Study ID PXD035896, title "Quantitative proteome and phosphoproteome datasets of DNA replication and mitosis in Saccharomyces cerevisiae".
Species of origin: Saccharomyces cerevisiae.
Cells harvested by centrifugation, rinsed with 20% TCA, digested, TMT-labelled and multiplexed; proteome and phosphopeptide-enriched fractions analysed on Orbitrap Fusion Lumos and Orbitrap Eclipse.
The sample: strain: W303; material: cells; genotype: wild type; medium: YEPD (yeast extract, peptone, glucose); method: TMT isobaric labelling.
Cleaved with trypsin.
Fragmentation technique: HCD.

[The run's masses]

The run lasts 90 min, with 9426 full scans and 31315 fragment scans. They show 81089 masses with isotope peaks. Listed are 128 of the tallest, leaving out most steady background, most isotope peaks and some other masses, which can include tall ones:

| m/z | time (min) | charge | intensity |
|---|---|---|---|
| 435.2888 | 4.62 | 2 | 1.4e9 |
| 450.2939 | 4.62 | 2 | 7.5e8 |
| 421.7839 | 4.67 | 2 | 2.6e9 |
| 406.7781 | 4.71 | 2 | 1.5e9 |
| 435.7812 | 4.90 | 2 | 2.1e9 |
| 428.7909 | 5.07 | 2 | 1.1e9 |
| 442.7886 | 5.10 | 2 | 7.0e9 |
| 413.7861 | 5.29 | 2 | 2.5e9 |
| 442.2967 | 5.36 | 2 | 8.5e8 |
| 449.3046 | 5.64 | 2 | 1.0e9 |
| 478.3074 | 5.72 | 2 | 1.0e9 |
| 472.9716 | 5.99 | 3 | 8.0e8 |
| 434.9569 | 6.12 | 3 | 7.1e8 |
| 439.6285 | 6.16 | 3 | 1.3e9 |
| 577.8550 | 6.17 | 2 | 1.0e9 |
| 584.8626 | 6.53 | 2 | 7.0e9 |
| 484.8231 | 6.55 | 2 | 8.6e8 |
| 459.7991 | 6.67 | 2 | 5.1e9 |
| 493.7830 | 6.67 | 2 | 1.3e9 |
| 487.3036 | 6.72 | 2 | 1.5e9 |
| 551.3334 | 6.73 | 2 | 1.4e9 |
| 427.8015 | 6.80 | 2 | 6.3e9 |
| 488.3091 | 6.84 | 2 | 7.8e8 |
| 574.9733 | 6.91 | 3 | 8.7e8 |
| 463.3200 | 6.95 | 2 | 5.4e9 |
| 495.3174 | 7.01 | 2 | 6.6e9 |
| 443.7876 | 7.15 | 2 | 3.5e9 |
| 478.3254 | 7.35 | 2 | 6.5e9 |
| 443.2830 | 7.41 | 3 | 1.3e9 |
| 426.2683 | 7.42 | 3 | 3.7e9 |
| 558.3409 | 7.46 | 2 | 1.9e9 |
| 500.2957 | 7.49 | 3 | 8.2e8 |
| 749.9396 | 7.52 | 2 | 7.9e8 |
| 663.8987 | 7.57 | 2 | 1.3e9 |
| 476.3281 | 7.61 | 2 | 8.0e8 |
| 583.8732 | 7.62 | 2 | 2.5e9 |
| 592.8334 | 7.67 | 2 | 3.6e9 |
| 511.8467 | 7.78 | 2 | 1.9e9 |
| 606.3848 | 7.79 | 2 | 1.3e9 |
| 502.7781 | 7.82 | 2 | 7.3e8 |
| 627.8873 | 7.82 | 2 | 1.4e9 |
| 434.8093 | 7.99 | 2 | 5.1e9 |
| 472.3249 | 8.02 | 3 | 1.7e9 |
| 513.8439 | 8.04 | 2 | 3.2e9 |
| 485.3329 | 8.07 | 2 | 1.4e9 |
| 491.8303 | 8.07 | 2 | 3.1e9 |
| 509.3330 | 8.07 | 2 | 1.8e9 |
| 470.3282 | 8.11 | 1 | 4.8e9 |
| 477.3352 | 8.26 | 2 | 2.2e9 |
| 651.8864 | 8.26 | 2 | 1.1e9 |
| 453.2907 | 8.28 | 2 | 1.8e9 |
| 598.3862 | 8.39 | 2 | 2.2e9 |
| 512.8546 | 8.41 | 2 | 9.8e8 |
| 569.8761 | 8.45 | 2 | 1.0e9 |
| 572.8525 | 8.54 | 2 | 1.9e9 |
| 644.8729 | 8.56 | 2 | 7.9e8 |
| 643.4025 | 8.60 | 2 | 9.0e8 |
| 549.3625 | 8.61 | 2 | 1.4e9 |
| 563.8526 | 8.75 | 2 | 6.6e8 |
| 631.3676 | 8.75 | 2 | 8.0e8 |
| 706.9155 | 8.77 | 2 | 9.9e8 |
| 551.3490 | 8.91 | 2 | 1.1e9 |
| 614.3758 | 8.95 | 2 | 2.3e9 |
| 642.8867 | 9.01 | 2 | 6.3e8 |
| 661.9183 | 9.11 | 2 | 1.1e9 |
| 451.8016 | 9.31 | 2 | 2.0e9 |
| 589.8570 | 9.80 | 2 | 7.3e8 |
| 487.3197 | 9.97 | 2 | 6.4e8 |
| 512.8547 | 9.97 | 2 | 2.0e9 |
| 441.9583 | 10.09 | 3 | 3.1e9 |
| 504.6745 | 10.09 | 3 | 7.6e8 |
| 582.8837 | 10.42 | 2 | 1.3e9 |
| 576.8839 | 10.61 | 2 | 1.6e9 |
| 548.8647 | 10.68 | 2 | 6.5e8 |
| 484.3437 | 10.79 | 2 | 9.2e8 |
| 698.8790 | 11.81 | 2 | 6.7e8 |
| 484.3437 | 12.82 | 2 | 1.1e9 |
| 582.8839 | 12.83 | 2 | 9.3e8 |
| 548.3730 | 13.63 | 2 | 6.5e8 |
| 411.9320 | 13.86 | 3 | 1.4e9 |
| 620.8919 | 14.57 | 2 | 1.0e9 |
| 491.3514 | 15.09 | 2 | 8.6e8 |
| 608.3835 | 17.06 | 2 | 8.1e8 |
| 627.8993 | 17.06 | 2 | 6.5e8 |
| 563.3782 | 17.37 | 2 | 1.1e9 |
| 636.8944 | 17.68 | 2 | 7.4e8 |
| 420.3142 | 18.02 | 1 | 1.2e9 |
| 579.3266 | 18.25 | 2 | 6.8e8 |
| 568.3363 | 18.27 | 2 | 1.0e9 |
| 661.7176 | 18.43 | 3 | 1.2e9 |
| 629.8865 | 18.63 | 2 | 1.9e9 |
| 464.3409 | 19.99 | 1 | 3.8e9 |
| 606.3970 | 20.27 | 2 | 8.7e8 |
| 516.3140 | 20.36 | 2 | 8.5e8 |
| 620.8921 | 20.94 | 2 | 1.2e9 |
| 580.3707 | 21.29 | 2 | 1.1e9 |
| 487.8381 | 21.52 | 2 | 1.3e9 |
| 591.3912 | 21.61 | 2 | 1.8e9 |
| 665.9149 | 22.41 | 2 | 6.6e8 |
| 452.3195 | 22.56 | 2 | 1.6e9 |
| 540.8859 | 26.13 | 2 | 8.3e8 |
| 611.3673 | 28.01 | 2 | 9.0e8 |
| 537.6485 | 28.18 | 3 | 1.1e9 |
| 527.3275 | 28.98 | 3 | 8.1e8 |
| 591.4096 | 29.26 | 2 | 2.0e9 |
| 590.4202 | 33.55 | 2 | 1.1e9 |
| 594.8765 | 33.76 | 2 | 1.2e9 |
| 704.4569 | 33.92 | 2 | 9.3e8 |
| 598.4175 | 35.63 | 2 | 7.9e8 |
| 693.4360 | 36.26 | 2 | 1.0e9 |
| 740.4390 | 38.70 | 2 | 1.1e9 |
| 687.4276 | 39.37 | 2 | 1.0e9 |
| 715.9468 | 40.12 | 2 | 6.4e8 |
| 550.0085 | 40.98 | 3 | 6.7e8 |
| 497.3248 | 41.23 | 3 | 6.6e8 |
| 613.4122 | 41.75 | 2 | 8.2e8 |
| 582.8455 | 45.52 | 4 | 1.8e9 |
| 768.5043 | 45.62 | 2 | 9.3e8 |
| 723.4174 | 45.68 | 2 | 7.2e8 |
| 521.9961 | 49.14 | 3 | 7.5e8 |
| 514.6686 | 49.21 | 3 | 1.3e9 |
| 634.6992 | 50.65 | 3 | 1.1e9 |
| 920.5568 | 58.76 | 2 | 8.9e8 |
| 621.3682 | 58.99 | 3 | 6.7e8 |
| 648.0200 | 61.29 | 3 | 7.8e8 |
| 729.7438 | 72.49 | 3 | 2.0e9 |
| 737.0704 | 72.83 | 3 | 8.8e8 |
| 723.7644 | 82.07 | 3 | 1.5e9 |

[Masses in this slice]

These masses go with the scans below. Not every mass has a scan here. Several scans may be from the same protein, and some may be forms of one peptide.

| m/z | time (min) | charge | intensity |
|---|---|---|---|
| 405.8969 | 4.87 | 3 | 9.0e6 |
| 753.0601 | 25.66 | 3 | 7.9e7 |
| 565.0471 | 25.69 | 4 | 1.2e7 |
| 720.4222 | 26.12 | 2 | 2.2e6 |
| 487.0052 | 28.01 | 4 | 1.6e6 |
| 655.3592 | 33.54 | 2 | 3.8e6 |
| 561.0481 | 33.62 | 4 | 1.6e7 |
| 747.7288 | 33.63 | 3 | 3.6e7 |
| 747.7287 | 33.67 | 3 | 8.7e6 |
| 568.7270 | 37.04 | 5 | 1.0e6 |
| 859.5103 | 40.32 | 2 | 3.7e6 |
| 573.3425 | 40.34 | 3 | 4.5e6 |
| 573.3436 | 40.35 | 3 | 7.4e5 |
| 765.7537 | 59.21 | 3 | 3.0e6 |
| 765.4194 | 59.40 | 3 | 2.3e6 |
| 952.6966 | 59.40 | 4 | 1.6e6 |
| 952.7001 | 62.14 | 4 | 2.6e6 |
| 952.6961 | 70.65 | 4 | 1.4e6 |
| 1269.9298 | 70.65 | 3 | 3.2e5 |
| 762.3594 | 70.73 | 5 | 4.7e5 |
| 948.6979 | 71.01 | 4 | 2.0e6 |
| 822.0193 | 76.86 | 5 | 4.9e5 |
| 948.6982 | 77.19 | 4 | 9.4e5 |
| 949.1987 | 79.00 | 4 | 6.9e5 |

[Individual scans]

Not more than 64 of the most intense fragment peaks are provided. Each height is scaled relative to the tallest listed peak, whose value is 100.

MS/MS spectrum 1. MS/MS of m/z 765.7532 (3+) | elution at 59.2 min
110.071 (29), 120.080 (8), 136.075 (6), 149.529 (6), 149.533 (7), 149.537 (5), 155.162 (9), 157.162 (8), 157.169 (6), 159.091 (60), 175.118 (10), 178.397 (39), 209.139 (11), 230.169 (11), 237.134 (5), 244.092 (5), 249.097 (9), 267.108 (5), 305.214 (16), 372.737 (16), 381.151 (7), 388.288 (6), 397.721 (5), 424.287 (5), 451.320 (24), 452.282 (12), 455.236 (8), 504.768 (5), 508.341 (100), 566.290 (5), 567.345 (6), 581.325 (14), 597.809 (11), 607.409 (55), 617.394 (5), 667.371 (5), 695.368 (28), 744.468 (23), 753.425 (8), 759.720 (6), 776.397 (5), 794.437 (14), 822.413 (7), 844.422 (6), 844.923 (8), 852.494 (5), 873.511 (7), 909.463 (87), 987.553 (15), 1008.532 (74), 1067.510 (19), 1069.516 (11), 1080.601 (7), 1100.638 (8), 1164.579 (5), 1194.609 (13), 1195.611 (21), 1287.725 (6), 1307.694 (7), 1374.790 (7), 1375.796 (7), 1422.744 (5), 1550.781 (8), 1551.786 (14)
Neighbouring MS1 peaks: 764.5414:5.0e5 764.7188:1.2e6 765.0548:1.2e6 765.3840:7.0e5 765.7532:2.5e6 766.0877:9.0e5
Leading candidate: [+304.2071]-FENVDVWLNEHVGK[+304.2071] via the M+1 peak
Posterior probability: 99%
Other contenders: nothing close
Ions assigned:
110.071 29 immonium H
120.080 8 immonium F
136.075 6 n/a
149.529 6 n/a
149.533 7 n/a
149.537 5 n/a
155.162 9 n/a
157.162 8 n/a
157.169 6 n/a
159.091 60 immonium W
175.118 10 n/a
178.397 39 n/a
209.139 11 internal HV-CO
230.169 11 n/a
237.134 5 internal HV
244.092 5 internal EN
249.097 9 internal EH-H2O
267.108 5 internal EH
305.214 16 intact tag
372.737 16 y4^2
381.151 7 internal NEH
388.288 6 n/a
397.721 5 n/a
424.287 5 a1
451.320 24 y1
452.282 12 b1
455.236 8 n/a
504.768 5 n/a
508.341 100 y2
566.290 5 n/a
567.345 6 n/a
581.325 14 b2
597.809 11 n/a
607.409 55 y3
617.394 5 n/a
667.371 5 a3
695.368 28 b3
744.468 23 y4
753.425 8 n/a
759.720 6 n/a
776.397 5 n/a
794.437 14 b4
822.413 7 n/a
844.422 6 b11^2
844.923 8 b11^2 iso1
852.494 5 n/a
873.511 7 y5
909.463 87 b5
987.553 15 y6
1008.532 74 b6
1067.510 19 n/a
1069.516 11 n/a
1080.601 7 n/a
1100.638 8 y7
1164.579 5 n/a
1194.609 13 b7
1195.611 21 b7 iso1
1287.725 6 n/a
1307.694 7 b8
1374.790 7 n/a
1375.796 7 n/a
1422.744 5 n/a
1550.781 8 b10
1551.786 14 b10 iso1

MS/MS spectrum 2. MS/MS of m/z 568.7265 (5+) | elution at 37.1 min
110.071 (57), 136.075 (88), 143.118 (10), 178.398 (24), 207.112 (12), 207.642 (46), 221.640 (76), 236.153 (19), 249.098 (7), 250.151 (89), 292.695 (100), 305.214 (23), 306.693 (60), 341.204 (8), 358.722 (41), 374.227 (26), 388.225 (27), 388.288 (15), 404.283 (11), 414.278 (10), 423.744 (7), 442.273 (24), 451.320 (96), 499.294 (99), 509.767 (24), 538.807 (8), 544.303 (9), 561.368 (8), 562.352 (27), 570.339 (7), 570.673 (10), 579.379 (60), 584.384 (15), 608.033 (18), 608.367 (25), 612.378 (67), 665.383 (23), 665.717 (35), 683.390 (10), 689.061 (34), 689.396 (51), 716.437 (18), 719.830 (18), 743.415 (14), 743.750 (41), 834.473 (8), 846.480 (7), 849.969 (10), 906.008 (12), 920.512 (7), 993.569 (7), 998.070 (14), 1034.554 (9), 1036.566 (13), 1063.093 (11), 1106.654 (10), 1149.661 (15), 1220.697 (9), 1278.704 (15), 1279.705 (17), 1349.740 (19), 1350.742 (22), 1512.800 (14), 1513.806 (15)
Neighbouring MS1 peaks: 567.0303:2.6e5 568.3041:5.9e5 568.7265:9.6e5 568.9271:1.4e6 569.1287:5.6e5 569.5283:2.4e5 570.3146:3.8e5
Leading candidate: [+304.2071]-HGLYAGDIALRPEILAEHQK[+304.2071]
Posterior probability: 99%
Other contenders: nothing close
Ions assigned:
110.071 57 immonium H
136.075 88 immonium Y
143.118 10 n/a
178.398 24 n/a
207.112 12 n/a
207.642 46 n/a
221.640 76 b1^2
236.153 19 n/a
249.098 7 n/a
250.151 89 b2^2
292.695 100 n/a
305.214 23 intact tag
306.693 60 b3^2
341.204 8 n/a
358.722 41 y3^2
374.227 26 n/a
388.225 27 b4^2
388.288 15 n/a
404.283 11 n/a
414.278 10 a1
423.744 7 b5^2
442.273 24 b1
451.320 96 y1
499.294 99 b2
509.767 24 b7^2
538.807 8 n/a
544.303 9 n/a
561.368 8 y2-H2O
562.352 27 y2-NH3
570.339 7 y12^3
570.673 10 y12^3 iso1
579.379 60 y2
584.384 15 a3
608.033 18 y13^3
608.367 25 y13^3 iso1
612.378 67 b3
665.383 23 y15^3
665.717 35 b16^3
683.390 10 n/a
689.061 34 y16^3
689.396 51 y16^3 iso1
716.437 18 y3
719.830 18 n/a
743.415 14 y17^3
743.750 41 n/a
834.473 8 n/a
846.480 7 b5
849.969 10 n/a
906.008 12 b14^2
920.512 7 n/a
993.569 7 n/a
998.070 14 b16^2
1034.554 9 n/a
1036.566 13 n/a
1063.093 11 n/a
1106.654 10 n/a
1149.661 15 n/a
1220.697 9 n/a
1278.704 15 n/a
1279.705 17 n/a
1349.740 19 n/a
1350.742 22 n/a
1512.800 14 n/a
1513.806 15 n/a

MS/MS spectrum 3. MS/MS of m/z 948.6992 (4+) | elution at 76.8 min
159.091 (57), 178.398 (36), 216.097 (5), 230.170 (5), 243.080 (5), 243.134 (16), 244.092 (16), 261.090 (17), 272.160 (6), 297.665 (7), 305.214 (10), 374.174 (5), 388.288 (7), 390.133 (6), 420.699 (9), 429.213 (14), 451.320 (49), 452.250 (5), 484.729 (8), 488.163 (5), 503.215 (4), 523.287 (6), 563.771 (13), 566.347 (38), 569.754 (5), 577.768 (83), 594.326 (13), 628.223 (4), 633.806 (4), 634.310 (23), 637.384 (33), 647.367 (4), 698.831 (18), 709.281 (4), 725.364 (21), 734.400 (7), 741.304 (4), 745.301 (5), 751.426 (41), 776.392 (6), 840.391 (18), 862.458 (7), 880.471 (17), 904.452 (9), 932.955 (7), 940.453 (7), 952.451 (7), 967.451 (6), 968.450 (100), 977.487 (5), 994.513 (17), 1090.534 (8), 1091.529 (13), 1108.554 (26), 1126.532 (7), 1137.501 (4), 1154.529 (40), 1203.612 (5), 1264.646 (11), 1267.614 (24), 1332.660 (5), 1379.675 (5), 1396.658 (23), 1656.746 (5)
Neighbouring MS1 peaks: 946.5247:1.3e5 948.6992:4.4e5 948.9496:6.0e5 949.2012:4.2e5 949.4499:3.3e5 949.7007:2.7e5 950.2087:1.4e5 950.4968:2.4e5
Leading candidate: [+304.2071]-M[+15.9949]AAMDQWLEMEIGITGGEEDGVNNENADK[+304.2071]
Posterior probability: 99%
Other contenders: nothing close
Ions assigned:
159.091 57 immonium W
178.398 36 n/a
216.097 5 internal TGG
230.170 5 n/a
243.080 5 internal EM-H2O
243.134 16 internal LE
244.092 16 internal DQ
261.090 17 internal EM
272.160 6 internal GIT
297.665 7 n/a
305.214 10 intact tag
374.174 5 internal LEM
388.288 7 n/a
390.133 6 internal EME
420.699 9 n/a
429.213 14 internal WLE
451.320 49 y1
452.250 5 b1
484.729 8 n/a
488.163 5 n/a
503.215 4 internal LEME
523.287 6 b2
563.771 13 n/a
566.347 38 y2
569.754 5 n/a
577.768 83 n/a
594.326 13 b3
628.223 4 n/a
633.806 4 n/a
634.310 23 n/a
637.384 33 y3
647.367 4 n/a
698.831 18 n/a
709.281 4 n/a
725.364 21 b4
734.400 7 y4-NH3
741.304 4 n/a
745.301 5 n/a
751.426 41 y4
776.392 6 b5-CH4SO
840.391 18 b5
862.458 7 y5-H2O
880.471 17 y5
904.452 9 b6-CH4SO
932.955 7 n/a
940.453 7 a6
952.451 7 n/a
967.451 6 n/a
968.450 100 b6
977.487 5 y6-NH3
994.513 17 y6
1090.534 8 b7-CH4SO
1091.529 13 y7-NH3
1108.554 26 y7
1126.532 7 a7
1137.501 4 b7-NH3
1154.529 40 b7
1203.612 5 b8-CH4SO
1264.646 11 y9
1267.614 24 b8
1332.660 5 b9-CH4SO
1379.675 5 y10
1396.658 23 b9
1656.746 5 b11

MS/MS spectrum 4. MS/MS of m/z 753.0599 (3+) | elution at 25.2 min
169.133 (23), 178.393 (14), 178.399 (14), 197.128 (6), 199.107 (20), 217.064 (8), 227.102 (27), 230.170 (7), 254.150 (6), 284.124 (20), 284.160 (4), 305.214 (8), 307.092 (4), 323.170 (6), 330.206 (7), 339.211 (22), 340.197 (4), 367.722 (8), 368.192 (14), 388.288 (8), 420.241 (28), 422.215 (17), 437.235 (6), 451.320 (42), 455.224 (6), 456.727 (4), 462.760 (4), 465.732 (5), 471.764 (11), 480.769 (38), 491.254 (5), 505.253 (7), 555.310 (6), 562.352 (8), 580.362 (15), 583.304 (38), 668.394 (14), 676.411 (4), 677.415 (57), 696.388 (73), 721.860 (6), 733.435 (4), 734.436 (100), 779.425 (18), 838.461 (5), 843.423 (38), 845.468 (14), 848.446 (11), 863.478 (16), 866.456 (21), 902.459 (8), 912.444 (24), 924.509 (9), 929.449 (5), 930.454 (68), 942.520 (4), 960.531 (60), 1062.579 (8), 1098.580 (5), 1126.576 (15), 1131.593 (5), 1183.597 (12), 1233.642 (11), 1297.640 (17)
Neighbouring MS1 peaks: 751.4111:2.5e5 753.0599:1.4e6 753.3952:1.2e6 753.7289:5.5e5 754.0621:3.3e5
Leading candidate: [+304.2071]-DYIM[+15.9949]SPVGNPEGPEK[+304.2071]
Posterior probability: 99%
Other contenders: nothing close
Ions assigned:
169.133 23 internal PV-CO
178.393 14 n/a
178.399 14 n/a
197.128 6 internal PV
199.107 20 internal PE-CO
217.064 8 n/a
227.102 27 internal PE
230.170 7 n/a
254.150 6 internal PVG
284.124 20 internal PEG
284.160 4 internal SPV
305.214 8 intact tag
307.092 4 n/a
323.170 6 n/a
330.206 7 y3-H2O^2
339.211 22 y3^2
340.197 4 n/a
367.722 8 y4^2
368.192 14 internal PVGN
388.288 8 n/a
420.241 28 b1
422.215 17 n/a
437.235 6 n/a
451.320 42 y1
455.224 6 n/a
456.727 4 n/a
462.760 4 n/a
465.732 5 n/a
471.764 11 y6-H2O^2
480.769 38 y6^2
491.254 5 n/a
505.253 7 n/a
555.310 6 a2
562.352 8 y2-H2O
580.362 15 y2
583.304 38 b2
668.394 14 a3
676.411 4 n/a
677.415 57 y3
696.388 73 b3
721.860 6 n/a
733.435 4 n/a
734.436 100 y4
779.425 18 b4-CH4SO
838.461 5 n/a
843.423 38 b4
845.468 14 y5-H2O
848.446 11 n/a
863.478 16 y5
866.456 21 b5-CH4SO
902.459 8 a5
912.444 24 b5-H2O
924.509 9 n/a
929.449 5 n/a
930.454 68 b5
942.520 4 y6-H2O
960.531 60 y6
1062.579 8 b7-CH4SO
1098.580 5 a7
1126.576 15 b7
1131.593 5 y8
1183.597 12 b8
1233.642 11 b9-CH4SO
1297.640 17 b9

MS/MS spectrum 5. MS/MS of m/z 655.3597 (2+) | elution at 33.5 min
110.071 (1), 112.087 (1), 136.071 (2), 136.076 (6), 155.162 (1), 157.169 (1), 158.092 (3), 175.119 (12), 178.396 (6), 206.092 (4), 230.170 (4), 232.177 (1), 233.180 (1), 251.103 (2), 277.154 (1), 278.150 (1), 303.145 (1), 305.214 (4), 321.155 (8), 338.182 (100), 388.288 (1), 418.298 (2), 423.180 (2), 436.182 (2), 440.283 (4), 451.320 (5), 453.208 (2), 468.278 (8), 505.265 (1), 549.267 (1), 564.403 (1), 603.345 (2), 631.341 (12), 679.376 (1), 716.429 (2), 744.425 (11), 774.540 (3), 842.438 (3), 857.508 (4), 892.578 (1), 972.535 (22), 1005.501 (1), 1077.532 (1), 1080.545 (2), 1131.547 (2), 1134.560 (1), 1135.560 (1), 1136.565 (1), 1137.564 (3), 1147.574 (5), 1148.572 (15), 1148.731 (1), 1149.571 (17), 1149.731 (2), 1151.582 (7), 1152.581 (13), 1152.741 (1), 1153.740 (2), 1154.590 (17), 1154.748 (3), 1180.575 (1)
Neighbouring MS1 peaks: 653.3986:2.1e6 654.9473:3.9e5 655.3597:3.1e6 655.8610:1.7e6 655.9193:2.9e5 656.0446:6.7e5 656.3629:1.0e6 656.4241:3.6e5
Leading candidate: [+304.2071]-YYLLDYR
Posterior probability: 99%
Other contenders: nothing close
Ions assigned:
110.071 1 n/a
112.087 1 immonium R-NH3
136.071 2 n/a
136.076 6 immonium Y
155.162 1 n/a
157.169 1 n/a
158.092 3 y1-NH3
175.119 12 y1
178.396 6 n/a
206.092 4 n/a
230.170 4 n/a
232.177 1 n/a
233.180 1 n/a
251.103 2 n/a
277.154 1 internal YL
278.150 1 n/a
303.145 1 n/a
305.214 4 intact tag
321.155 8 y2-NH3
338.182 100 y2
388.288 1 n/a
418.298 2 n/a
423.180 2 n/a
436.182 2 y3-NH3
440.283 4 a1
451.320 5 n/a
453.208 2 y3
468.278 8 b1
505.265 1 internal YLLD
549.267 1 y4-NH3
564.403 1 n/a
603.345 2 a2
631.341 12 b2
679.376 1 y5
716.429 2 a3
744.425 11 b3
774.540 3 n/a
842.438 3 y6
857.508 4 b4
892.578 1 n/a
972.535 22 b5
1005.501 1 n/a
1077.532 1 n/a
1080.545 2 n/a
1131.547 2 n/a
1134.560 1 n/a
1135.560 1 n/a
1136.565 1 n/a
1137.564 3 n/a
1147.574 5 n/a
1148.572 15 n/a
1148.731 1 n/a
1149.571 17 n/a
1149.731 2 n/a
1151.582 7 n/a
1152.581 13 n/a
1152.741 1 n/a
1153.740 2 n/a
1154.590 17 n/a
1154.748 3 n/a
1180.575 1 n/a

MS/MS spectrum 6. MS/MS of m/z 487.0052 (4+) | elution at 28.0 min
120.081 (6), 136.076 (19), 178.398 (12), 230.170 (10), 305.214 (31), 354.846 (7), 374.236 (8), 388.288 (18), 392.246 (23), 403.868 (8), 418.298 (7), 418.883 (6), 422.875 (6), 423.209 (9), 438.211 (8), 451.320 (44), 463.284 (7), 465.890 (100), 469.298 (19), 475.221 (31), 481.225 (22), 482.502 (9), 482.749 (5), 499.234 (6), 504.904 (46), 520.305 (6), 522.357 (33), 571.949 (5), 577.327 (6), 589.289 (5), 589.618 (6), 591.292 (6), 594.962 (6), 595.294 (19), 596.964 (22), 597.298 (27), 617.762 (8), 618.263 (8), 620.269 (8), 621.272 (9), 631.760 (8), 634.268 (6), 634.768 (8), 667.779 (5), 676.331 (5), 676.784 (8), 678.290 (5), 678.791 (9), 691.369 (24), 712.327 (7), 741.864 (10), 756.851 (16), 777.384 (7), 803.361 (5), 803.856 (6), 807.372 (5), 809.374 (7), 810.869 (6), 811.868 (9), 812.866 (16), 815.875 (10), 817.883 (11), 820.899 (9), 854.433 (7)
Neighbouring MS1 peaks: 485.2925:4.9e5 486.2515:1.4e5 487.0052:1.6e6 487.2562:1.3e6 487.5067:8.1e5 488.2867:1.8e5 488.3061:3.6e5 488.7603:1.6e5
Leading candidate: not identified

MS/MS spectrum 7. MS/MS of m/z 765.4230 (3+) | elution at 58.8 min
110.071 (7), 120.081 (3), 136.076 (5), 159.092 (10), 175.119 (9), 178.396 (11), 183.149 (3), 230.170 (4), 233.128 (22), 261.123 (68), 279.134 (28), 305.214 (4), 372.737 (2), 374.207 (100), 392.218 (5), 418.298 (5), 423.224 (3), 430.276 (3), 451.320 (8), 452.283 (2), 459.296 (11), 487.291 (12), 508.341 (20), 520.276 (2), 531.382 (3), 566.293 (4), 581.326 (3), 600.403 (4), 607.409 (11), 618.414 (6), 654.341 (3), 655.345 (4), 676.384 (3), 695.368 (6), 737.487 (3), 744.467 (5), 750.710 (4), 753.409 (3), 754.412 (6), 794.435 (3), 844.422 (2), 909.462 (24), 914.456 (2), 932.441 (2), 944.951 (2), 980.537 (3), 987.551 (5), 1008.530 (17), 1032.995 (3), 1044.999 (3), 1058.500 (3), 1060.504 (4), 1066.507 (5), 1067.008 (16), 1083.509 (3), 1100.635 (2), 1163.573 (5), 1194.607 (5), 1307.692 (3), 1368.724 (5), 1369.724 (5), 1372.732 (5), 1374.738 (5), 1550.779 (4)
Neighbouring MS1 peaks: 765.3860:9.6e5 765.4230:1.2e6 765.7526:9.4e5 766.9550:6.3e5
Leading candidate: [+304.2071]-FENVDVWLNEHVGK[+304.2071]
Posterior probability: 90%
Other contenders: nothing close
Ions assigned:
110.071 7 immonium H
120.081 3 immonium F
136.076 5 n/a
159.092 10 immonium W
175.119 9 n/a
178.396 11 n/a
183.149 3 n/a
230.170 4 n/a
233.128 22 n/a
261.123 68 n/a
279.134 28 n/a
305.214 4 intact tag
372.737 2 y4^2
374.207 100 n/a
392.218 5 n/a
418.298 5 n/a
423.224 3 n/a
430.276 3 n/a
451.320 8 y1
452.283 2 b1
459.296 11 n/a
487.291 12 n/a
508.341 20 y2
520.276 2 n/a
531.382 3 n/a
566.293 4 n/a
581.326 3 b2
600.403 4 n/a
607.409 11 y3
618.414 6 n/a
654.341 3 n/a
655.345 4 n/a
676.384 3 n/a
695.368 6 b3
737.487 3 n/a
744.467 5 y4
750.710 4 n/a
753.409 3 n/a
754.412 6 n/a
794.435 3 b4
844.422 2 b11^2
909.462 24 b5
914.456 2 n/a
932.441 2 n/a
944.951 2 n/a
980.537 3 a6
987.551 5 y6
1008.530 17 b6
1032.995 3 n/a
1044.999 3 n/a
1058.500 3 n/a
1060.504 4 n/a
1066.507 5 n/a
1067.008 16 n/a
1083.509 3 n/a
1100.635 2 y7
1163.573 5 n/a
1194.607 5 b7
1307.692 3 b8
1368.724 5 n/a
1369.724 5 n/a
1372.732 5 n/a
1374.738 5 n/a
1550.779 4 b10

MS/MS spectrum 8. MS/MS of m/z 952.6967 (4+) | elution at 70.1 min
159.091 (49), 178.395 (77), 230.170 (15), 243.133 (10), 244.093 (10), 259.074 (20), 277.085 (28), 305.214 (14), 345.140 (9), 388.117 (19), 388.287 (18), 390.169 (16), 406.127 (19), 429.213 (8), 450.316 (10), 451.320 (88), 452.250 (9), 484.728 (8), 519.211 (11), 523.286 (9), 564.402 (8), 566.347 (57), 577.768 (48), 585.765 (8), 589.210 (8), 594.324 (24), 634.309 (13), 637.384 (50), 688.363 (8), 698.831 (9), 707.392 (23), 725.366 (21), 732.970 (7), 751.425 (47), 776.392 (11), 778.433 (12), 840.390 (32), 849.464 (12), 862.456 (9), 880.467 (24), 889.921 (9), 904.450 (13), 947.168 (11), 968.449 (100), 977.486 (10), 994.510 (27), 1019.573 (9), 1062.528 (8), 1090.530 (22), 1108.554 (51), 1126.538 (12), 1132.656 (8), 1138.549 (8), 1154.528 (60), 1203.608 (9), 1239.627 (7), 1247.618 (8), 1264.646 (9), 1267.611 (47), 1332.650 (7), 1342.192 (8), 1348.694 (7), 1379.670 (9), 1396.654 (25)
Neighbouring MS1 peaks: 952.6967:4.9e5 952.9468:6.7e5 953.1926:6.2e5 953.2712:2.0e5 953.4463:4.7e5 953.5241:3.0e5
Against scan 3, the neutral mass is about 15.99 Da heavier. Recurring here: scan 3's y2, y3, y4, y5, y6, y7, y9 and y10.
Leading candidate: [+304.2071]-M[+15.9949]AAMDQWLEM[+15.9949]EIGITGGEEDGVNNENADK[+304.2071]
Posterior probability: 99%
Other contenders: nothing close
Ions assigned:
159.091 49 immonium W
178.395 77 n/a
230.170 15 n/a
243.133 10 internal LE
244.093 10 internal DQ
259.074 20 internal EM[+15.9949]-H2O
277.085 28 internal EM[+15.9949]
305.214 14 intact tag
345.140 9 internal TGGE
388.117 19 internal EM[+15.9949]E-H2O
388.287 18 n/a
390.169 16 internal LEM[+15.9949]
406.127 19 internal EM[+15.9949]E
429.213 8 internal WLE
450.316 10 n/a
451.320 88 y1
452.250 9 b1
484.728 8 n/a
519.211 11 internal LEM[+15.9949]E
523.286 9 b2
564.402 8 n/a
566.347 57 y2
577.768 48 n/a
585.765 8 n/a
589.210 8 n/a
594.324 24 b3
634.309 13 n/a
637.384 50 y3
688.363 8 n/a
698.831 9 n/a
707.392 23 n/a
725.366 21 b4
732.970 7 n/a
751.425 47 y4
776.392 11 b5-CH4SO
778.433 12 n/a
840.390 32 b5
849.464 12 n/a
862.456 9 y5-H2O
880.467 24 y5
889.921 9 n/a
904.450 13 b6-CH4SO
947.168 11 n/a
968.449 100 b6
977.486 10 y6-NH3
994.510 27 y6
1019.573 9 n/a
1062.528 8 n/a
1090.530 22 b7-CH4SO
1108.554 51 y7
1126.538 12 a7
1132.656 8 n/a
1138.549 8 n/a
1154.528 60 b7
1203.608 9 b8-CH4SO
1239.627 7 n/a
1247.618 8 y9-NH3
1264.646 9 y9
1267.611 47 b8
1332.650 7 b9-CH4SO
1342.192 8 n/a
1348.694 7 n/a
1379.670 9 y10
1396.654 25 b9

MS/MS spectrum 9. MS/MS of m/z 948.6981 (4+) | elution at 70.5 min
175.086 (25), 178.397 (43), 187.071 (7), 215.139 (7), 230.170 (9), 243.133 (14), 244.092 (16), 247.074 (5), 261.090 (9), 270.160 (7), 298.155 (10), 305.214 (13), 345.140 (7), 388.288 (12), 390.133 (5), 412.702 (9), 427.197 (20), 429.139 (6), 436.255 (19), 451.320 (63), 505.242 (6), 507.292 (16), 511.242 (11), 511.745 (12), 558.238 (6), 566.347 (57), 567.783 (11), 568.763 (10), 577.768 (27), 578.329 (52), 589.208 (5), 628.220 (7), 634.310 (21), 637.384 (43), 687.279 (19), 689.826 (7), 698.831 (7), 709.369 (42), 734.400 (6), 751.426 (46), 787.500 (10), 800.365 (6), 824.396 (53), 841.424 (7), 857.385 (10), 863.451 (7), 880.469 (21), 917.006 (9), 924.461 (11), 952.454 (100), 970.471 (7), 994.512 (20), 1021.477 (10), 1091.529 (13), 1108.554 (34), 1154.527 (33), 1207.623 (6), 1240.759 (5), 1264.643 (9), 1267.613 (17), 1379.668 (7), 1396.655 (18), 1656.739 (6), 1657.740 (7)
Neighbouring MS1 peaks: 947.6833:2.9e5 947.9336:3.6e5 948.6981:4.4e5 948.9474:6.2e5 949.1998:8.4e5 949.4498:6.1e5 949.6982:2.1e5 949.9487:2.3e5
The same precursor as scan 3, but 6 min earlier. A modification may sit on another residue here, which would move the fragments between the two sites. Shared peaks include that scan's y2, y3, y4, y5, y6, y7, y9 and y10.
Leading candidate: [+304.2071]-MAAMDQW[+15.9949]LEMEIGITGGEEDGVNNENADK[+304.2071]
Posterior probability: 99%
Other contenders: nothing close
Ions assigned:
175.086 25 n/a
178.397 43 n/a
187.071 7 internal GE
215.139 7 internal IT
230.170 9 n/a
243.133 14 internal LE
244.092 16 internal DQ
247.074 5 internal MD
261.090 9 internal EM
270.160 7 n/a
298.155 10 n/a
305.214 13 intact tag
345.140 7 internal TGGE
388.288 12 n/a
390.133 5 internal EME
412.702 9 n/a
427.197 20 n/a
429.139 6 n/a
436.255 19 b1
451.320 63 y1
505.242 6 n/a
507.292 16 b2
511.242 11 n/a
511.745 12 n/a
558.238 6 n/a
566.347 57 y2
567.783 11 n/a
568.763 10 n/a
577.768 27 n/a
578.329 52 b3
589.208 5 n/a
628.220 7 n/a
634.310 21 n/a
637.384 43 y3
687.279 19 n/a
689.826 7 n/a
698.831 7 n/a
709.369 42 b4
734.400 6 y4-NH3
751.426 46 y4
787.500 10 n/a
800.365 6 n/a
824.396 53 b5
841.424 7 n/a
857.385 10 n/a
863.451 7 n/a
880.469 21 y5
917.006 9 n/a
924.461 11 a6
952.454 100 b6
970.471 7 n/a
994.512 20 y6
1021.477 10 n/a
1091.529 13 y7-NH3
1108.554 34 y7
1154.527 33 b7
1207.623 6 y8
1240.759 5 n/a
1264.643 9 y9
1267.613 17 b8
1379.668 7 y10
1396.655 18 b9
1656.739 6 b11
1657.740 7 b11 iso1

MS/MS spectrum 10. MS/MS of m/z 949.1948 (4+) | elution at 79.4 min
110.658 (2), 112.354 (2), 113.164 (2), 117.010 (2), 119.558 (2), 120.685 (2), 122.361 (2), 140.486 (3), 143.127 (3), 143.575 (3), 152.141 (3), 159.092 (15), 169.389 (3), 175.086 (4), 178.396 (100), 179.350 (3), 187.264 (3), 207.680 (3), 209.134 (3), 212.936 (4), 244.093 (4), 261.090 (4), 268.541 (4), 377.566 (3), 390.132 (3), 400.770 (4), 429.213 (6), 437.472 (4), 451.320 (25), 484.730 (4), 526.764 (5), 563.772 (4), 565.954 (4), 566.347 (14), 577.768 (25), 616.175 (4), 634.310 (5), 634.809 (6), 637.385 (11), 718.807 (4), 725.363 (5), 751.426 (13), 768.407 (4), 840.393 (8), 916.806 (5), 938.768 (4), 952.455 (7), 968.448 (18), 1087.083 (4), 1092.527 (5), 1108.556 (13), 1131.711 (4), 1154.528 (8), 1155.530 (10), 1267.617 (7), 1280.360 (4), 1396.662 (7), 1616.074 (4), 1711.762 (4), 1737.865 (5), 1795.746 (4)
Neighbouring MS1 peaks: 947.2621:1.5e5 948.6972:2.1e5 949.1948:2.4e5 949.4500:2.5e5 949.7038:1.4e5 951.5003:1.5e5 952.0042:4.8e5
Leading candidate: [+304.2071]-M[+15.9949]AAMDQWLEMEIGITGGEEDGVN[+0.9840]NENADK[+304.2071] via the M+1 peak
Posterior probability: 25%
Other contenders: [+304.2071]-M[+15.9949]AAMDQWLEMEIGITGGEEDGVNNENADK[+304.2071] via the M+2 peak - 20%; [+304.2071]-MAAM[+15.9949]DQWLEMEIGITGGEEDGVNNENADK[+304.2071] via the M+2 peak - 20%; [+304.2071]-M[+15.9949]AAMDQWLEMEIGITGGEEDGVNN[+0.9840]ENADK[+304.2071] via the M+1 peak - 20%
Ions assigned, assuming the first:
110.658 2 n/a
112.354 2 n/a
113.164 2 n/a
117.010 2 n/a
119.558 2 n/a
120.685 2 n/a
122.361 2 n/a
140.486 3 n/a
143.127 3 n/a
143.575 3 n/a
152.141 3 n/a
159.092 15 immonium W
169.389 3 n/a
175.086 4 n/a
178.396 100 n/a
179.350 3 n/a
187.264 3 n/a
207.680 3 n/a
209.134 3 n/a
212.936 4 n/a
244.093 4 internal GGE
261.090 4 n/a
268.541 4 n/a
377.566 3 n/a
390.132 3 internal EME
400.770 4 n/a
429.213 6 internal WLE
437.472 4 n/a
451.320 25 y1
484.730 4 n/a
526.764 5 n/a
563.772 4 n/a
565.954 4 n/a
566.347 14 y2
577.768 25 n/a
616.175 4 n/a
634.310 5 n/a
634.809 6 n/a
637.385 11 y3
718.807 4 n/a
725.363 5 b4
751.426 13 y4
768.407 4 n/a
840.393 8 b5
916.806 5 n/a
938.768 4 n/a
952.455 7 n/a
968.448 18 b6
1087.083 4 n/a
1092.527 5 n/a
1108.556 13 n/a
1131.711 4 n/a
1154.528 8 b7
1155.530 10 b7 iso1
1267.617 7 b8
1280.360 4 n/a
1396.662 7 b9
1616.074 4 n/a
1711.762 4 n/a
1737.865 5 n/a
1795.746 4 n/a

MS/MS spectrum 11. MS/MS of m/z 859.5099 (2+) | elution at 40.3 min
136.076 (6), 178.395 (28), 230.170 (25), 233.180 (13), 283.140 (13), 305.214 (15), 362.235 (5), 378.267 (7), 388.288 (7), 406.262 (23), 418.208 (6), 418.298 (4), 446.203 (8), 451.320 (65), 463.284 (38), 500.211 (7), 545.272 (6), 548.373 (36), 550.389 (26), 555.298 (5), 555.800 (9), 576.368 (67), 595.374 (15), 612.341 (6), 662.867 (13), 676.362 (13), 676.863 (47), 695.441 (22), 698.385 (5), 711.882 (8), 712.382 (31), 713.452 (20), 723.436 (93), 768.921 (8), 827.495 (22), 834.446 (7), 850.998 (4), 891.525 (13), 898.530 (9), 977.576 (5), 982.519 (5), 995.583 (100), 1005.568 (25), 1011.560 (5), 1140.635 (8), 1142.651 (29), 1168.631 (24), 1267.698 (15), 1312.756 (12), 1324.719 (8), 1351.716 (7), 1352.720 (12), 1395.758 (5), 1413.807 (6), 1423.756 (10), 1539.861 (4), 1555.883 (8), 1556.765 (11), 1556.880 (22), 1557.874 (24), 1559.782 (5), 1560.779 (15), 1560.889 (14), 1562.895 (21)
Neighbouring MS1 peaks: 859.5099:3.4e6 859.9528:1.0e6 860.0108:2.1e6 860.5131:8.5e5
Leading candidate: [+304.2071]-TGIFPANYVK[+304.2071]
Posterior probability: 99%
Other contenders: nothing close
Ions assigned:
136.076 6 immonium Y
178.395 28 n/a
230.170 25 n/a
233.180 13 n/a
283.140 13 internal PAN
305.214 15 intact tag
362.235 5 n/a
378.267 7 a1
388.288 7 n/a
406.262 23 b1
418.208 6 n/a
418.298 4 n/a
446.203 8 internal PANY
451.320 65 y1
463.284 38 b2
500.211 7 n/a
545.272 6 internal PANYV
548.373 36 a3
550.389 26 y2
555.298 5 n/a
555.800 9 n/a
576.368 67 b3
595.374 15 n/a
612.341 6 n/a
662.867 13 n/a
676.362 13 n/a
676.863 47 n/a
695.441 22 y3-H2O
698.385 5 n/a
711.882 8 n/a
712.382 31 n/a
713.452 20 y3
723.436 93 b4
768.921 8 n/a
827.495 22 y4
834.446 7 n/a
850.998 4 precursor-NH3^2
891.525 13 b6
898.530 9 y5
977.576 5 a7
982.519 5 n/a
995.583 100 y6
1005.568 25 b7
1011.560 5 n/a
1140.635 8 a8
1142.651 29 y7
1168.631 24 b8
1267.698 15 b9
1312.756 12 y9
1324.719 8 n/a
1351.716 7 n/a
1352.720 12 n/a
1395.758 5 n/a
1413.807 6 n/a
1423.756 10 n/a
1539.861 4 n/a
1555.883 8 n/a
1556.765 11 n/a
1556.880 22 n/a
1557.874 24 n/a
1559.782 5 n/a
1560.779 15 n/a
1560.889 14 n/a
1562.895 21 n/a

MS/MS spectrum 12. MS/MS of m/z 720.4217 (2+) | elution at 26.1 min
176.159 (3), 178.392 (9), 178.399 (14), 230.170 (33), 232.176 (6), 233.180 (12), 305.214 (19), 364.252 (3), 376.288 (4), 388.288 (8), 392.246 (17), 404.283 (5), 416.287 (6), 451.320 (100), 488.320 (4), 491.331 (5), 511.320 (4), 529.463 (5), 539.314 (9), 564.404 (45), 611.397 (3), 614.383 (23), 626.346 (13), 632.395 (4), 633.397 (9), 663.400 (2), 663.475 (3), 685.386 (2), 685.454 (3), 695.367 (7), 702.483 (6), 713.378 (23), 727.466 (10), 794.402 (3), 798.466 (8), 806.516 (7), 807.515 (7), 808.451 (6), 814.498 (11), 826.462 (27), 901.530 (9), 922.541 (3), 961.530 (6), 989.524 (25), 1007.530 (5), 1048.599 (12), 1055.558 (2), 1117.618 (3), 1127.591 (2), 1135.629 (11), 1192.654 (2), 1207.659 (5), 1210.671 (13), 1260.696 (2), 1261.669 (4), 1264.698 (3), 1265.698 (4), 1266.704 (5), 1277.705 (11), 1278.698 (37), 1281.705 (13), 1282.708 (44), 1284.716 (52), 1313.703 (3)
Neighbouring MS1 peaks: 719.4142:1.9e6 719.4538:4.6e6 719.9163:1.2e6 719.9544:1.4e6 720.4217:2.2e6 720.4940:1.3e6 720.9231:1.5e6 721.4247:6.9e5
Leading candidate: [+304.2071]-SFSSLYK[+304.2071]
Posterior probability: 50%
Other contenders: [+304.2071]-SFSSIYK[+304.2071] - 50%
The I/L forms fit the peaks equally well.
Ions assigned, assuming the first:
176.159 3 n/a
178.392 9 n/a
178.399 14 n/a
230.170 33 n/a
232.176 6 n/a
233.180 12 n/a
305.214 19 intact tag
364.252 3 a1
376.288 4 n/a
388.288 8 n/a
392.246 17 b1
404.283 5 n/a
416.287 6 n/a
451.320 100 y1
488.320 4 n/a
491.331 5 n/a
511.320 4 a2
529.463 5 n/a
539.314 9 b2
564.404 45 n/a
611.397 3 n/a
614.383 23 y2
626.346 13 b3
632.395 4 n/a
633.397 9 n/a
663.400 2 n/a
663.475 3 n/a
685.386 2 a4
685.454 3 n/a
695.367 7 b4-H2O
702.483 6 n/a
713.378 23 b4
727.466 10 y3
794.402 3 n/a
798.466 8 a5
806.516 7 n/a
807.515 7 n/a
808.451 6 b5-H2O
814.498 11 y4
826.462 27 b5
901.530 9 y5
922.541 3 n/a
961.530 6 a6
989.524 25 b6
1007.530 5 n/a
1048.599 12 y6
1055.558 2 n/a
1117.618 3 n/a
1127.591 2 n/a
1135.629 11 n/a
1192.654 2 n/a
1207.659 5 n/a
1210.671 13 n/a
1260.696 2 n/a
1261.669 4 n/a
1264.698 3 n/a
1265.698 4 n/a
1266.704 5 n/a
1277.705 11 n/a
1278.698 37 n/a
1281.705 13 n/a
1282.708 44 n/a
1284.716 52 n/a
1313.703 3 n/a

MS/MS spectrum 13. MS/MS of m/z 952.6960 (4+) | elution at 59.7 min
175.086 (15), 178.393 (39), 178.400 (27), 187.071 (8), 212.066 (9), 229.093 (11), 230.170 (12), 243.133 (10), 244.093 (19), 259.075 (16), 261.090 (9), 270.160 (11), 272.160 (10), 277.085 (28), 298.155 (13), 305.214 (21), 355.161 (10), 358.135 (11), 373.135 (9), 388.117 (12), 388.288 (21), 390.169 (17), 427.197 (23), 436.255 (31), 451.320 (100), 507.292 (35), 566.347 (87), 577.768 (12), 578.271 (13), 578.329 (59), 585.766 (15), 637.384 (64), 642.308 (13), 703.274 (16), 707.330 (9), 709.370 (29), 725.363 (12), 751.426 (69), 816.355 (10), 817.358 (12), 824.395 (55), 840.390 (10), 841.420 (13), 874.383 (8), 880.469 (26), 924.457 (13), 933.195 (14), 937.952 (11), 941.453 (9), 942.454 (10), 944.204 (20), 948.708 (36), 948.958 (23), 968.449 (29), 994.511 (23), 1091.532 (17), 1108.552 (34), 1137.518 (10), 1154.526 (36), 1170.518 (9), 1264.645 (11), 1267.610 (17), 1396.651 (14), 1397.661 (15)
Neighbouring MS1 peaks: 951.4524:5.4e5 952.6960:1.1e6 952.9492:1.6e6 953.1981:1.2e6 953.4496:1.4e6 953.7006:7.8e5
Same precursor as scan 8, but 10 min earlier. A modification may sit on another residue here, which would move the fragments between the two sites. The peaks in common include scan 8's y1, y2, y3, y4, y5, y6, y7 and y9.
Leading candidate: [+304.2071]-MAAM[+15.9949]DQWLEM[+15.9949]EIGITGGEEDGVNNENADK[+304.2071]
Posterior probability: 99%
Other contenders: nothing close
Ions assigned:
175.086 15 n/a
178.393 39 n/a
178.400 27 n/a
187.071 8 internal GE
212.066 9 n/a
229.093 11 internal NN
230.170 12 n/a
243.133 10 internal LE
244.093 19 internal DQ
259.075 16 internal EM[+15.9949]-H2O
261.090 9 n/a
270.160 11 n/a
272.160 10 internal GIT
277.085 28 internal EM[+15.9949]
298.155 13 n/a
305.214 21 intact tag
355.161 10 n/a
358.135 11 internal NNE
373.135 9 internal GGEE
388.117 12 n/a
388.288 21 n/a
390.169 17 internal LEM[+15.9949]
427.197 23 n/a
436.255 31 b1
451.320 100 y1
507.292 35 b2
566.347 87 y2
577.768 12 n/a
578.271 13 n/a
578.329 59 b3
585.766 15 n/a
637.384 64 y3
642.308 13 n/a
703.274 16 n/a
707.330 9 n/a
709.370 29 n/a
725.363 12 b4
751.426 69 y4
816.355 10 n/a
817.358 12 n/a
824.395 55 n/a
840.390 10 b5
841.420 13 n/a
874.383 8 n/a
880.469 26 y5
924.457 13 n/a
933.195 14 n/a
937.952 11 n/a
941.453 9 n/a
942.454 10 n/a
944.204 20 n/a
948.708 36 n/a
948.958 23 n/a
968.449 29 b6
994.511 23 y6
1091.532 17 y7-NH3
1108.552 34 y7
1137.518 10 n/a
1154.526 36 b7
1170.518 9 n/a
1264.645 11 y9
1267.610 17 b8
1396.651 14 b9
1397.661 15 b9 iso1

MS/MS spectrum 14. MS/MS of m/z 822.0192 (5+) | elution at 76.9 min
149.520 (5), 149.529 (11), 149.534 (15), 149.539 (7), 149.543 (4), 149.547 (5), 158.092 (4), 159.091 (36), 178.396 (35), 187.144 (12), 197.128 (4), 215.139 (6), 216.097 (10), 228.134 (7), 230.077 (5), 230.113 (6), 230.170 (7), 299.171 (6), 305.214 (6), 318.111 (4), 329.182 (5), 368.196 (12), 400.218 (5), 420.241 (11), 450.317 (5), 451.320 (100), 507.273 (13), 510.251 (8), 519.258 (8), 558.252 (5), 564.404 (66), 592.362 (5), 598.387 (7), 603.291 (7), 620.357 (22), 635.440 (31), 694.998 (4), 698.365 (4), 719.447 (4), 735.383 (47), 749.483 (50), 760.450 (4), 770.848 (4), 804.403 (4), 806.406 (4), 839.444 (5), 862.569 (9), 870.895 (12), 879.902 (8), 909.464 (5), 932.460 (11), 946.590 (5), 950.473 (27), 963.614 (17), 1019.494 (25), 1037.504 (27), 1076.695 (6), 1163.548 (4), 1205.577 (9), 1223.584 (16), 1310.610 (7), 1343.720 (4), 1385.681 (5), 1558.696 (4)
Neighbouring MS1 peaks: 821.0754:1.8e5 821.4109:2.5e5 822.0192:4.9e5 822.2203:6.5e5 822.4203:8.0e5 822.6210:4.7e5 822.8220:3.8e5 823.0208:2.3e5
Leading candidate: [+304.2071]-DSLDSQSWSM[+15.9949]TQAQLTNDNLQNTMITINALK[+304.2071]
Posterior probability: 80%
Other contenders: [+304.2071]-DSLDSQSWSMTQAQLTNDNLQNTM[+15.9949]ITINALK[+304.2071] - 15%
The peaks do not settle the modification site.
Ions assigned, assuming the first:
149.520 5 n/a
149.529 11 n/a
149.534 15 n/a
149.539 7 n/a
149.543 4 n/a
149.547 5 n/a
158.092 4 n/a
159.091 36 immonium W
178.396 35 n/a
187.144 12 internal LT-CO
197.128 4 internal LT-H2O
215.139 6 internal LT
216.097 10 internal SQ
228.134 7 internal NL
230.077 5 internal ND
230.113 6 internal TQ
230.170 7 n/a
299.171 6 internal INA
305.214 6 intact tag
318.111 4 n/a
329.182 5 internal LTN
368.196 12 n/a
400.218 5 internal TINA
420.241 11 b1
450.317 5 n/a
451.320 100 y1
507.273 13 b2
510.251 8 n/a
519.258 8 n/a
558.252 5 n/a
564.404 66 y2
592.362 5 a3
598.387 7 n/a
603.291 7 n/a
620.357 22 b3
635.440 31 y3
694.998 4 n/a
698.365 4 n/a
719.447 4 n/a
735.383 47 b4
749.483 50 y4
760.450 4 n/a
770.848 4 n/a
804.403 4 b5-H2O
806.406 4 n/a
839.444 5 n/a
862.569 9 y5
870.895 12 n/a
879.902 8 n/a
909.464 5 n/a
932.460 11 b6-H2O
946.590 5 y6-NH3
950.473 27 b6
963.614 17 y6
1019.494 25 b7-H2O
1037.504 27 b7
1076.695 6 y7
1163.548 4 n/a
1205.577 9 b8-H2O
1223.584 16 b8
1310.610 7 b9
1343.720 4 n/a
1385.681 5 n/a
1558.696 4 b11

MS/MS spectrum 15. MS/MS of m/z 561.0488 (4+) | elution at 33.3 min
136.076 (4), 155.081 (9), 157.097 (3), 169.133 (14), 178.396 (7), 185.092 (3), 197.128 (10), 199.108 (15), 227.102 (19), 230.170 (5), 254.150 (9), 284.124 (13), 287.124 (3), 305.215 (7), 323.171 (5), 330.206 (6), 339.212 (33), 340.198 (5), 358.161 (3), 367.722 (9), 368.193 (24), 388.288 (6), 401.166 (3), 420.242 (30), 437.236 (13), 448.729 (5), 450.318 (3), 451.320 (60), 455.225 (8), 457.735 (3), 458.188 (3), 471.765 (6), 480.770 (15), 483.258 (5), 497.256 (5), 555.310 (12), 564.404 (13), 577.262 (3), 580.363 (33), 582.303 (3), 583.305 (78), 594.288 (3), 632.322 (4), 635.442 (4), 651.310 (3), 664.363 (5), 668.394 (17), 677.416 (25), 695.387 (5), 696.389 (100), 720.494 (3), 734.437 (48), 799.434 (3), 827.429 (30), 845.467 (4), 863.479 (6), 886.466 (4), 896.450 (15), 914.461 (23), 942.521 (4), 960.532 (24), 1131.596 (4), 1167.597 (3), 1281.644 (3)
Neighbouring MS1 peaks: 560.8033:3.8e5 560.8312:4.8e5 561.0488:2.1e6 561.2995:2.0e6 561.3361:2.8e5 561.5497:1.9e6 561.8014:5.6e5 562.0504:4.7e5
Compared with scan 4, the neutral mass is about 15.99 Da lighter. Shared peaks include that scan's y3, y3^2, y4, y4^2, y5, y6, y6^2 and y8. Shifted by that mass: scan 4's b4 to 827.429, b5 to 914.461, b8 to 1167.597, b9 to 1281.644.
Leading candidate: [+304.2071]-DYIMSPVGNPEGPEK[+304.2071]
Posterior probability: 99%
Other contenders: nothing close
Ions assigned:
136.076 4 immonium Y
155.081 9 internal GP
157.097 3 internal VG
169.133 14 internal PV-CO
178.396 7 n/a
185.092 3 internal SP
197.128 10 internal PV
199.108 15 internal PE-CO
227.102 19 internal PE
230.170 5 n/a
254.150 9 internal PVG
284.124 13 internal PEG
287.124 3 n/a
305.215 7 intact tag
323.171 5 n/a
330.206 6 y3-H2O^2
339.212 33 y3^2
340.198 5 n/a
358.161 3 n/a
367.722 9 y4^2
368.193 24 internal PVGN
388.288 6 n/a
401.166 3 n/a
420.242 30 b1
437.236 13 n/a
448.729 5 n/a
450.318 3 n/a
451.320 60 y1
455.225 8 n/a
457.735 3 n/a
458.188 3 n/a
471.765 6 y6-H2O^2
480.770 15 y6^2
483.258 5 n/a
497.256 5 n/a
555.310 12 a2
564.404 13 n/a
577.262 3 n/a
580.363 33 y2
582.303 3 n/a
583.305 78 b2
594.288 3 internal PVGNPE
632.322 4 n/a
635.442 4 n/a
651.310 3 n/a
664.363 5 y10^2
668.394 17 a3
677.416 25 y3
695.387 5 n/a
696.389 100 b3
720.494 3 n/a
734.437 48 y4
799.434 3 a4
827.429 30 b4
845.467 4 y5-H2O
863.479 6 y5
886.466 4 a5
896.450 15 b5-H2O
914.461 23 b5
942.521 4 y6-H2O
960.532 24 y6
1131.596 4 y8
1167.597 3 b8
1281.644 3 b9

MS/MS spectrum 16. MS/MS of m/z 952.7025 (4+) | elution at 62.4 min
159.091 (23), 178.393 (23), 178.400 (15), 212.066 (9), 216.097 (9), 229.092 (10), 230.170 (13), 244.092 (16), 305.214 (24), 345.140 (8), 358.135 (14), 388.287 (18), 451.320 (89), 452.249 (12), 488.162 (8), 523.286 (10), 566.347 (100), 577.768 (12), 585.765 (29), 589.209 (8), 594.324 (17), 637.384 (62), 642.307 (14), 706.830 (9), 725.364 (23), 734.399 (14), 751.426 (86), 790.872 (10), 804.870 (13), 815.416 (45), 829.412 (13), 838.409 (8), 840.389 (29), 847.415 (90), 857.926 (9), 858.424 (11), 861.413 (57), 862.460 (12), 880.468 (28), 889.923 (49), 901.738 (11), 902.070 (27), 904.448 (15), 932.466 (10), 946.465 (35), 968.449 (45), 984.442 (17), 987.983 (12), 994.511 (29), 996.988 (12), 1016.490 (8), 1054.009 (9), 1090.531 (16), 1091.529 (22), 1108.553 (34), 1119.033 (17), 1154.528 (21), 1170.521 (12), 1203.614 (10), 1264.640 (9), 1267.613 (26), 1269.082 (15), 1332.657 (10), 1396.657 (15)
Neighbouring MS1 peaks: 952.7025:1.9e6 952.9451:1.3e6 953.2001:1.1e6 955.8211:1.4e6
Same precursor as scan 8, but 8 min earlier. The peaks in common include scan 8's y1, y2, y3, y4, y5, y6, y7 and y9.
Leading candidate: [+304.2071]-M[+15.9949]AAMDQWLEM[+15.9949]EIGITGGEEDGVNNENADK[+304.2071]
Posterior probability: 90%
Other contenders: nothing close
Ions assigned:
159.091 23 immonium W
178.393 23 n/a
178.400 15 n/a
212.066 9 n/a
216.097 9 internal TGG
229.092 10 internal NN
230.170 13 n/a
244.092 16 internal DQ
305.214 24 intact tag
345.140 8 internal TGGE
358.135 14 internal NNE
388.287 18 n/a
451.320 89 y1
452.249 12 b1
488.162 8 n/a
523.286 10 b2
566.347 100 y2
577.768 12 n/a
585.765 29 n/a
589.209 8 n/a
594.324 17 b3
637.384 62 y3
642.307 14 n/a
706.830 9 n/a
725.364 23 b4
734.399 14 y4-NH3
751.426 86 y4
790.872 10 n/a
804.870 13 n/a
815.416 45 n/a
829.412 13 n/a
838.409 8 n/a
840.389 29 b5
847.415 90 n/a
857.926 9 n/a
858.424 11 n/a
861.413 57 n/a
862.460 12 y5-H2O
880.468 28 y5
889.923 49 n/a
901.738 11 n/a
902.070 27 n/a
904.448 15 b6-CH4SO
932.466 10 n/a
946.465 35 n/a
968.449 45 b6
984.442 17 n/a
987.983 12 n/a
994.511 29 y6
996.988 12 n/a
1016.490 8 n/a
1054.009 9 n/a
1090.531 16 b7-CH4SO
1091.529 22 y7-NH3
1108.553 34 y7
1119.033 17 n/a
1154.528 21 b7
1170.521 12 n/a
1203.614 10 b8-CH4SO
1264.640 9 y9
1267.613 26 b8
1269.082 15 n/a
1332.657 10 b9-CH4SO
1396.657 15 b9

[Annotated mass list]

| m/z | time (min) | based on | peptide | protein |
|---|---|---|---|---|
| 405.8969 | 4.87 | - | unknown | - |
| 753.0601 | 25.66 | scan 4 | [+304.2071]-DYIM[+15.9949]SPVGNPEGPEK[+304.2071] | FBA1 |
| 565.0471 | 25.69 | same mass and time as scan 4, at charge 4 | [+304.2071]-DYIM[+15.9949]SPVGNPEGPEK[+304.2071] | FBA1 |
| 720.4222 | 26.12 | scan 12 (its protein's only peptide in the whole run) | [+304.2071]-SFSSLYK[+304.2071] (I or L uncertain) | QCR9 (or a close relative) (rests on one peptide) |
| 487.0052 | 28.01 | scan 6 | unknown | - |
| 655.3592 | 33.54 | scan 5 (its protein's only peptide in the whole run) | [+304.2071]-YYLLDYR | MAS2 (rests on one peptide) |
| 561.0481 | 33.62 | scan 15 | [+304.2071]-DYIMSPVGNPEGPEK[+304.2071] | FBA1 |
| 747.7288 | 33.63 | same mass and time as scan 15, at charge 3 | [+304.2071]-DYIMSPVGNPEGPEK[+304.2071] | FBA1 |
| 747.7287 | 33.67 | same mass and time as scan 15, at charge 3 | [+304.2071]-DYIMSPVGNPEGPEK[+304.2071] | FBA1 |
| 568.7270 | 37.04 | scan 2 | [+304.2071]-HGLYAGDIALRPEILAEHQK[+304.2071] | FBA1 |
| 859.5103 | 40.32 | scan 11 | [+304.2071]-TGIFPANYVK[+304.2071] | PIN3 |
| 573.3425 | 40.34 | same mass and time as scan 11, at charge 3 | [+304.2071]-TGIFPANYVK[+304.2071] | PIN3 |
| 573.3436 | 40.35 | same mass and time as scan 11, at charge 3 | [+304.2071]-TGIFPANYVK[+304.2071] | PIN3 |
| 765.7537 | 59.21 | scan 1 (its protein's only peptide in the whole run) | [+304.2071]-FENVDVWLNEHVGK[+304.2071] via the M+1 peak | STP3 (rests on one peptide) |
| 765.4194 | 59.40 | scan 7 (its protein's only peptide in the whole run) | [+304.2071]-FENVDVWLNEHVGK[+304.2071] | STP3 (rests on one peptide) |
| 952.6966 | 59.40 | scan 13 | [+304.2071]-MAAM[+15.9949]DQWLEM[+15.9949]EIGITGGEEDGVNNENADK[+304.2071] | FBA1 |
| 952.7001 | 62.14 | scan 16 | [+304.2071]-M[+15.9949]AAMDQWLEM[+15.9949]EIGITGGEEDGVNNENADK[+304.2071] | FBA1 |
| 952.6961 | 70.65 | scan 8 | [+304.2071]-M[+15.9949]AAMDQWLEM[+15.9949]EIGITGGEEDGVNNENADK[+304.2071] | FBA1 |
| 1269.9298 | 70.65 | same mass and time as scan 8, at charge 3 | [+304.2071]-M[+15.9949]AAMDQWLEM[+15.9949]EIGITGGEEDGVNNENADK[+304.2071] | FBA1 |
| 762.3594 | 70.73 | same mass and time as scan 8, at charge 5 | [+304.2071]-M[+15.9949]AAMDQWLEM[+15.9949]EIGITGGEEDGVNNENADK[+304.2071] | FBA1 |
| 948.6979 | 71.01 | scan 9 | [+304.2071]-MAAMDQW[+15.9949]LEMEIGITGGEEDGVNNENADK[+304.2071] | FBA1 |
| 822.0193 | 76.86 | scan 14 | [+304.2071]-DSLDSQSWSM[+15.9949]TQAQLTNDNLQNTMITINALK[+304.2071] (site uncertain) | VPS60 |
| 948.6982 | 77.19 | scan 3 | [+304.2071]-M[+15.9949]AAMDQWLEMEIGITGGEEDGVNNENADK[+304.2071] | FBA1 |
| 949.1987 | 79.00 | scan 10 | [+304.2071]-M[+15.9949]AAMDQWLEMEIGITGGEEDGVN[+0.9840]NENADK[+304.2071] via the M+1 peak (modification uncertain) | FBA1 |

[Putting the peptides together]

- Scans 2, 3, 4, 8, 9, 10, 13, 15 and 16: 3 peptides of Fructose-bisphosphate aldolase (FBA1, P14540). These scans cover residues 165-193, 227-246 and 309-323 of its 359 residues.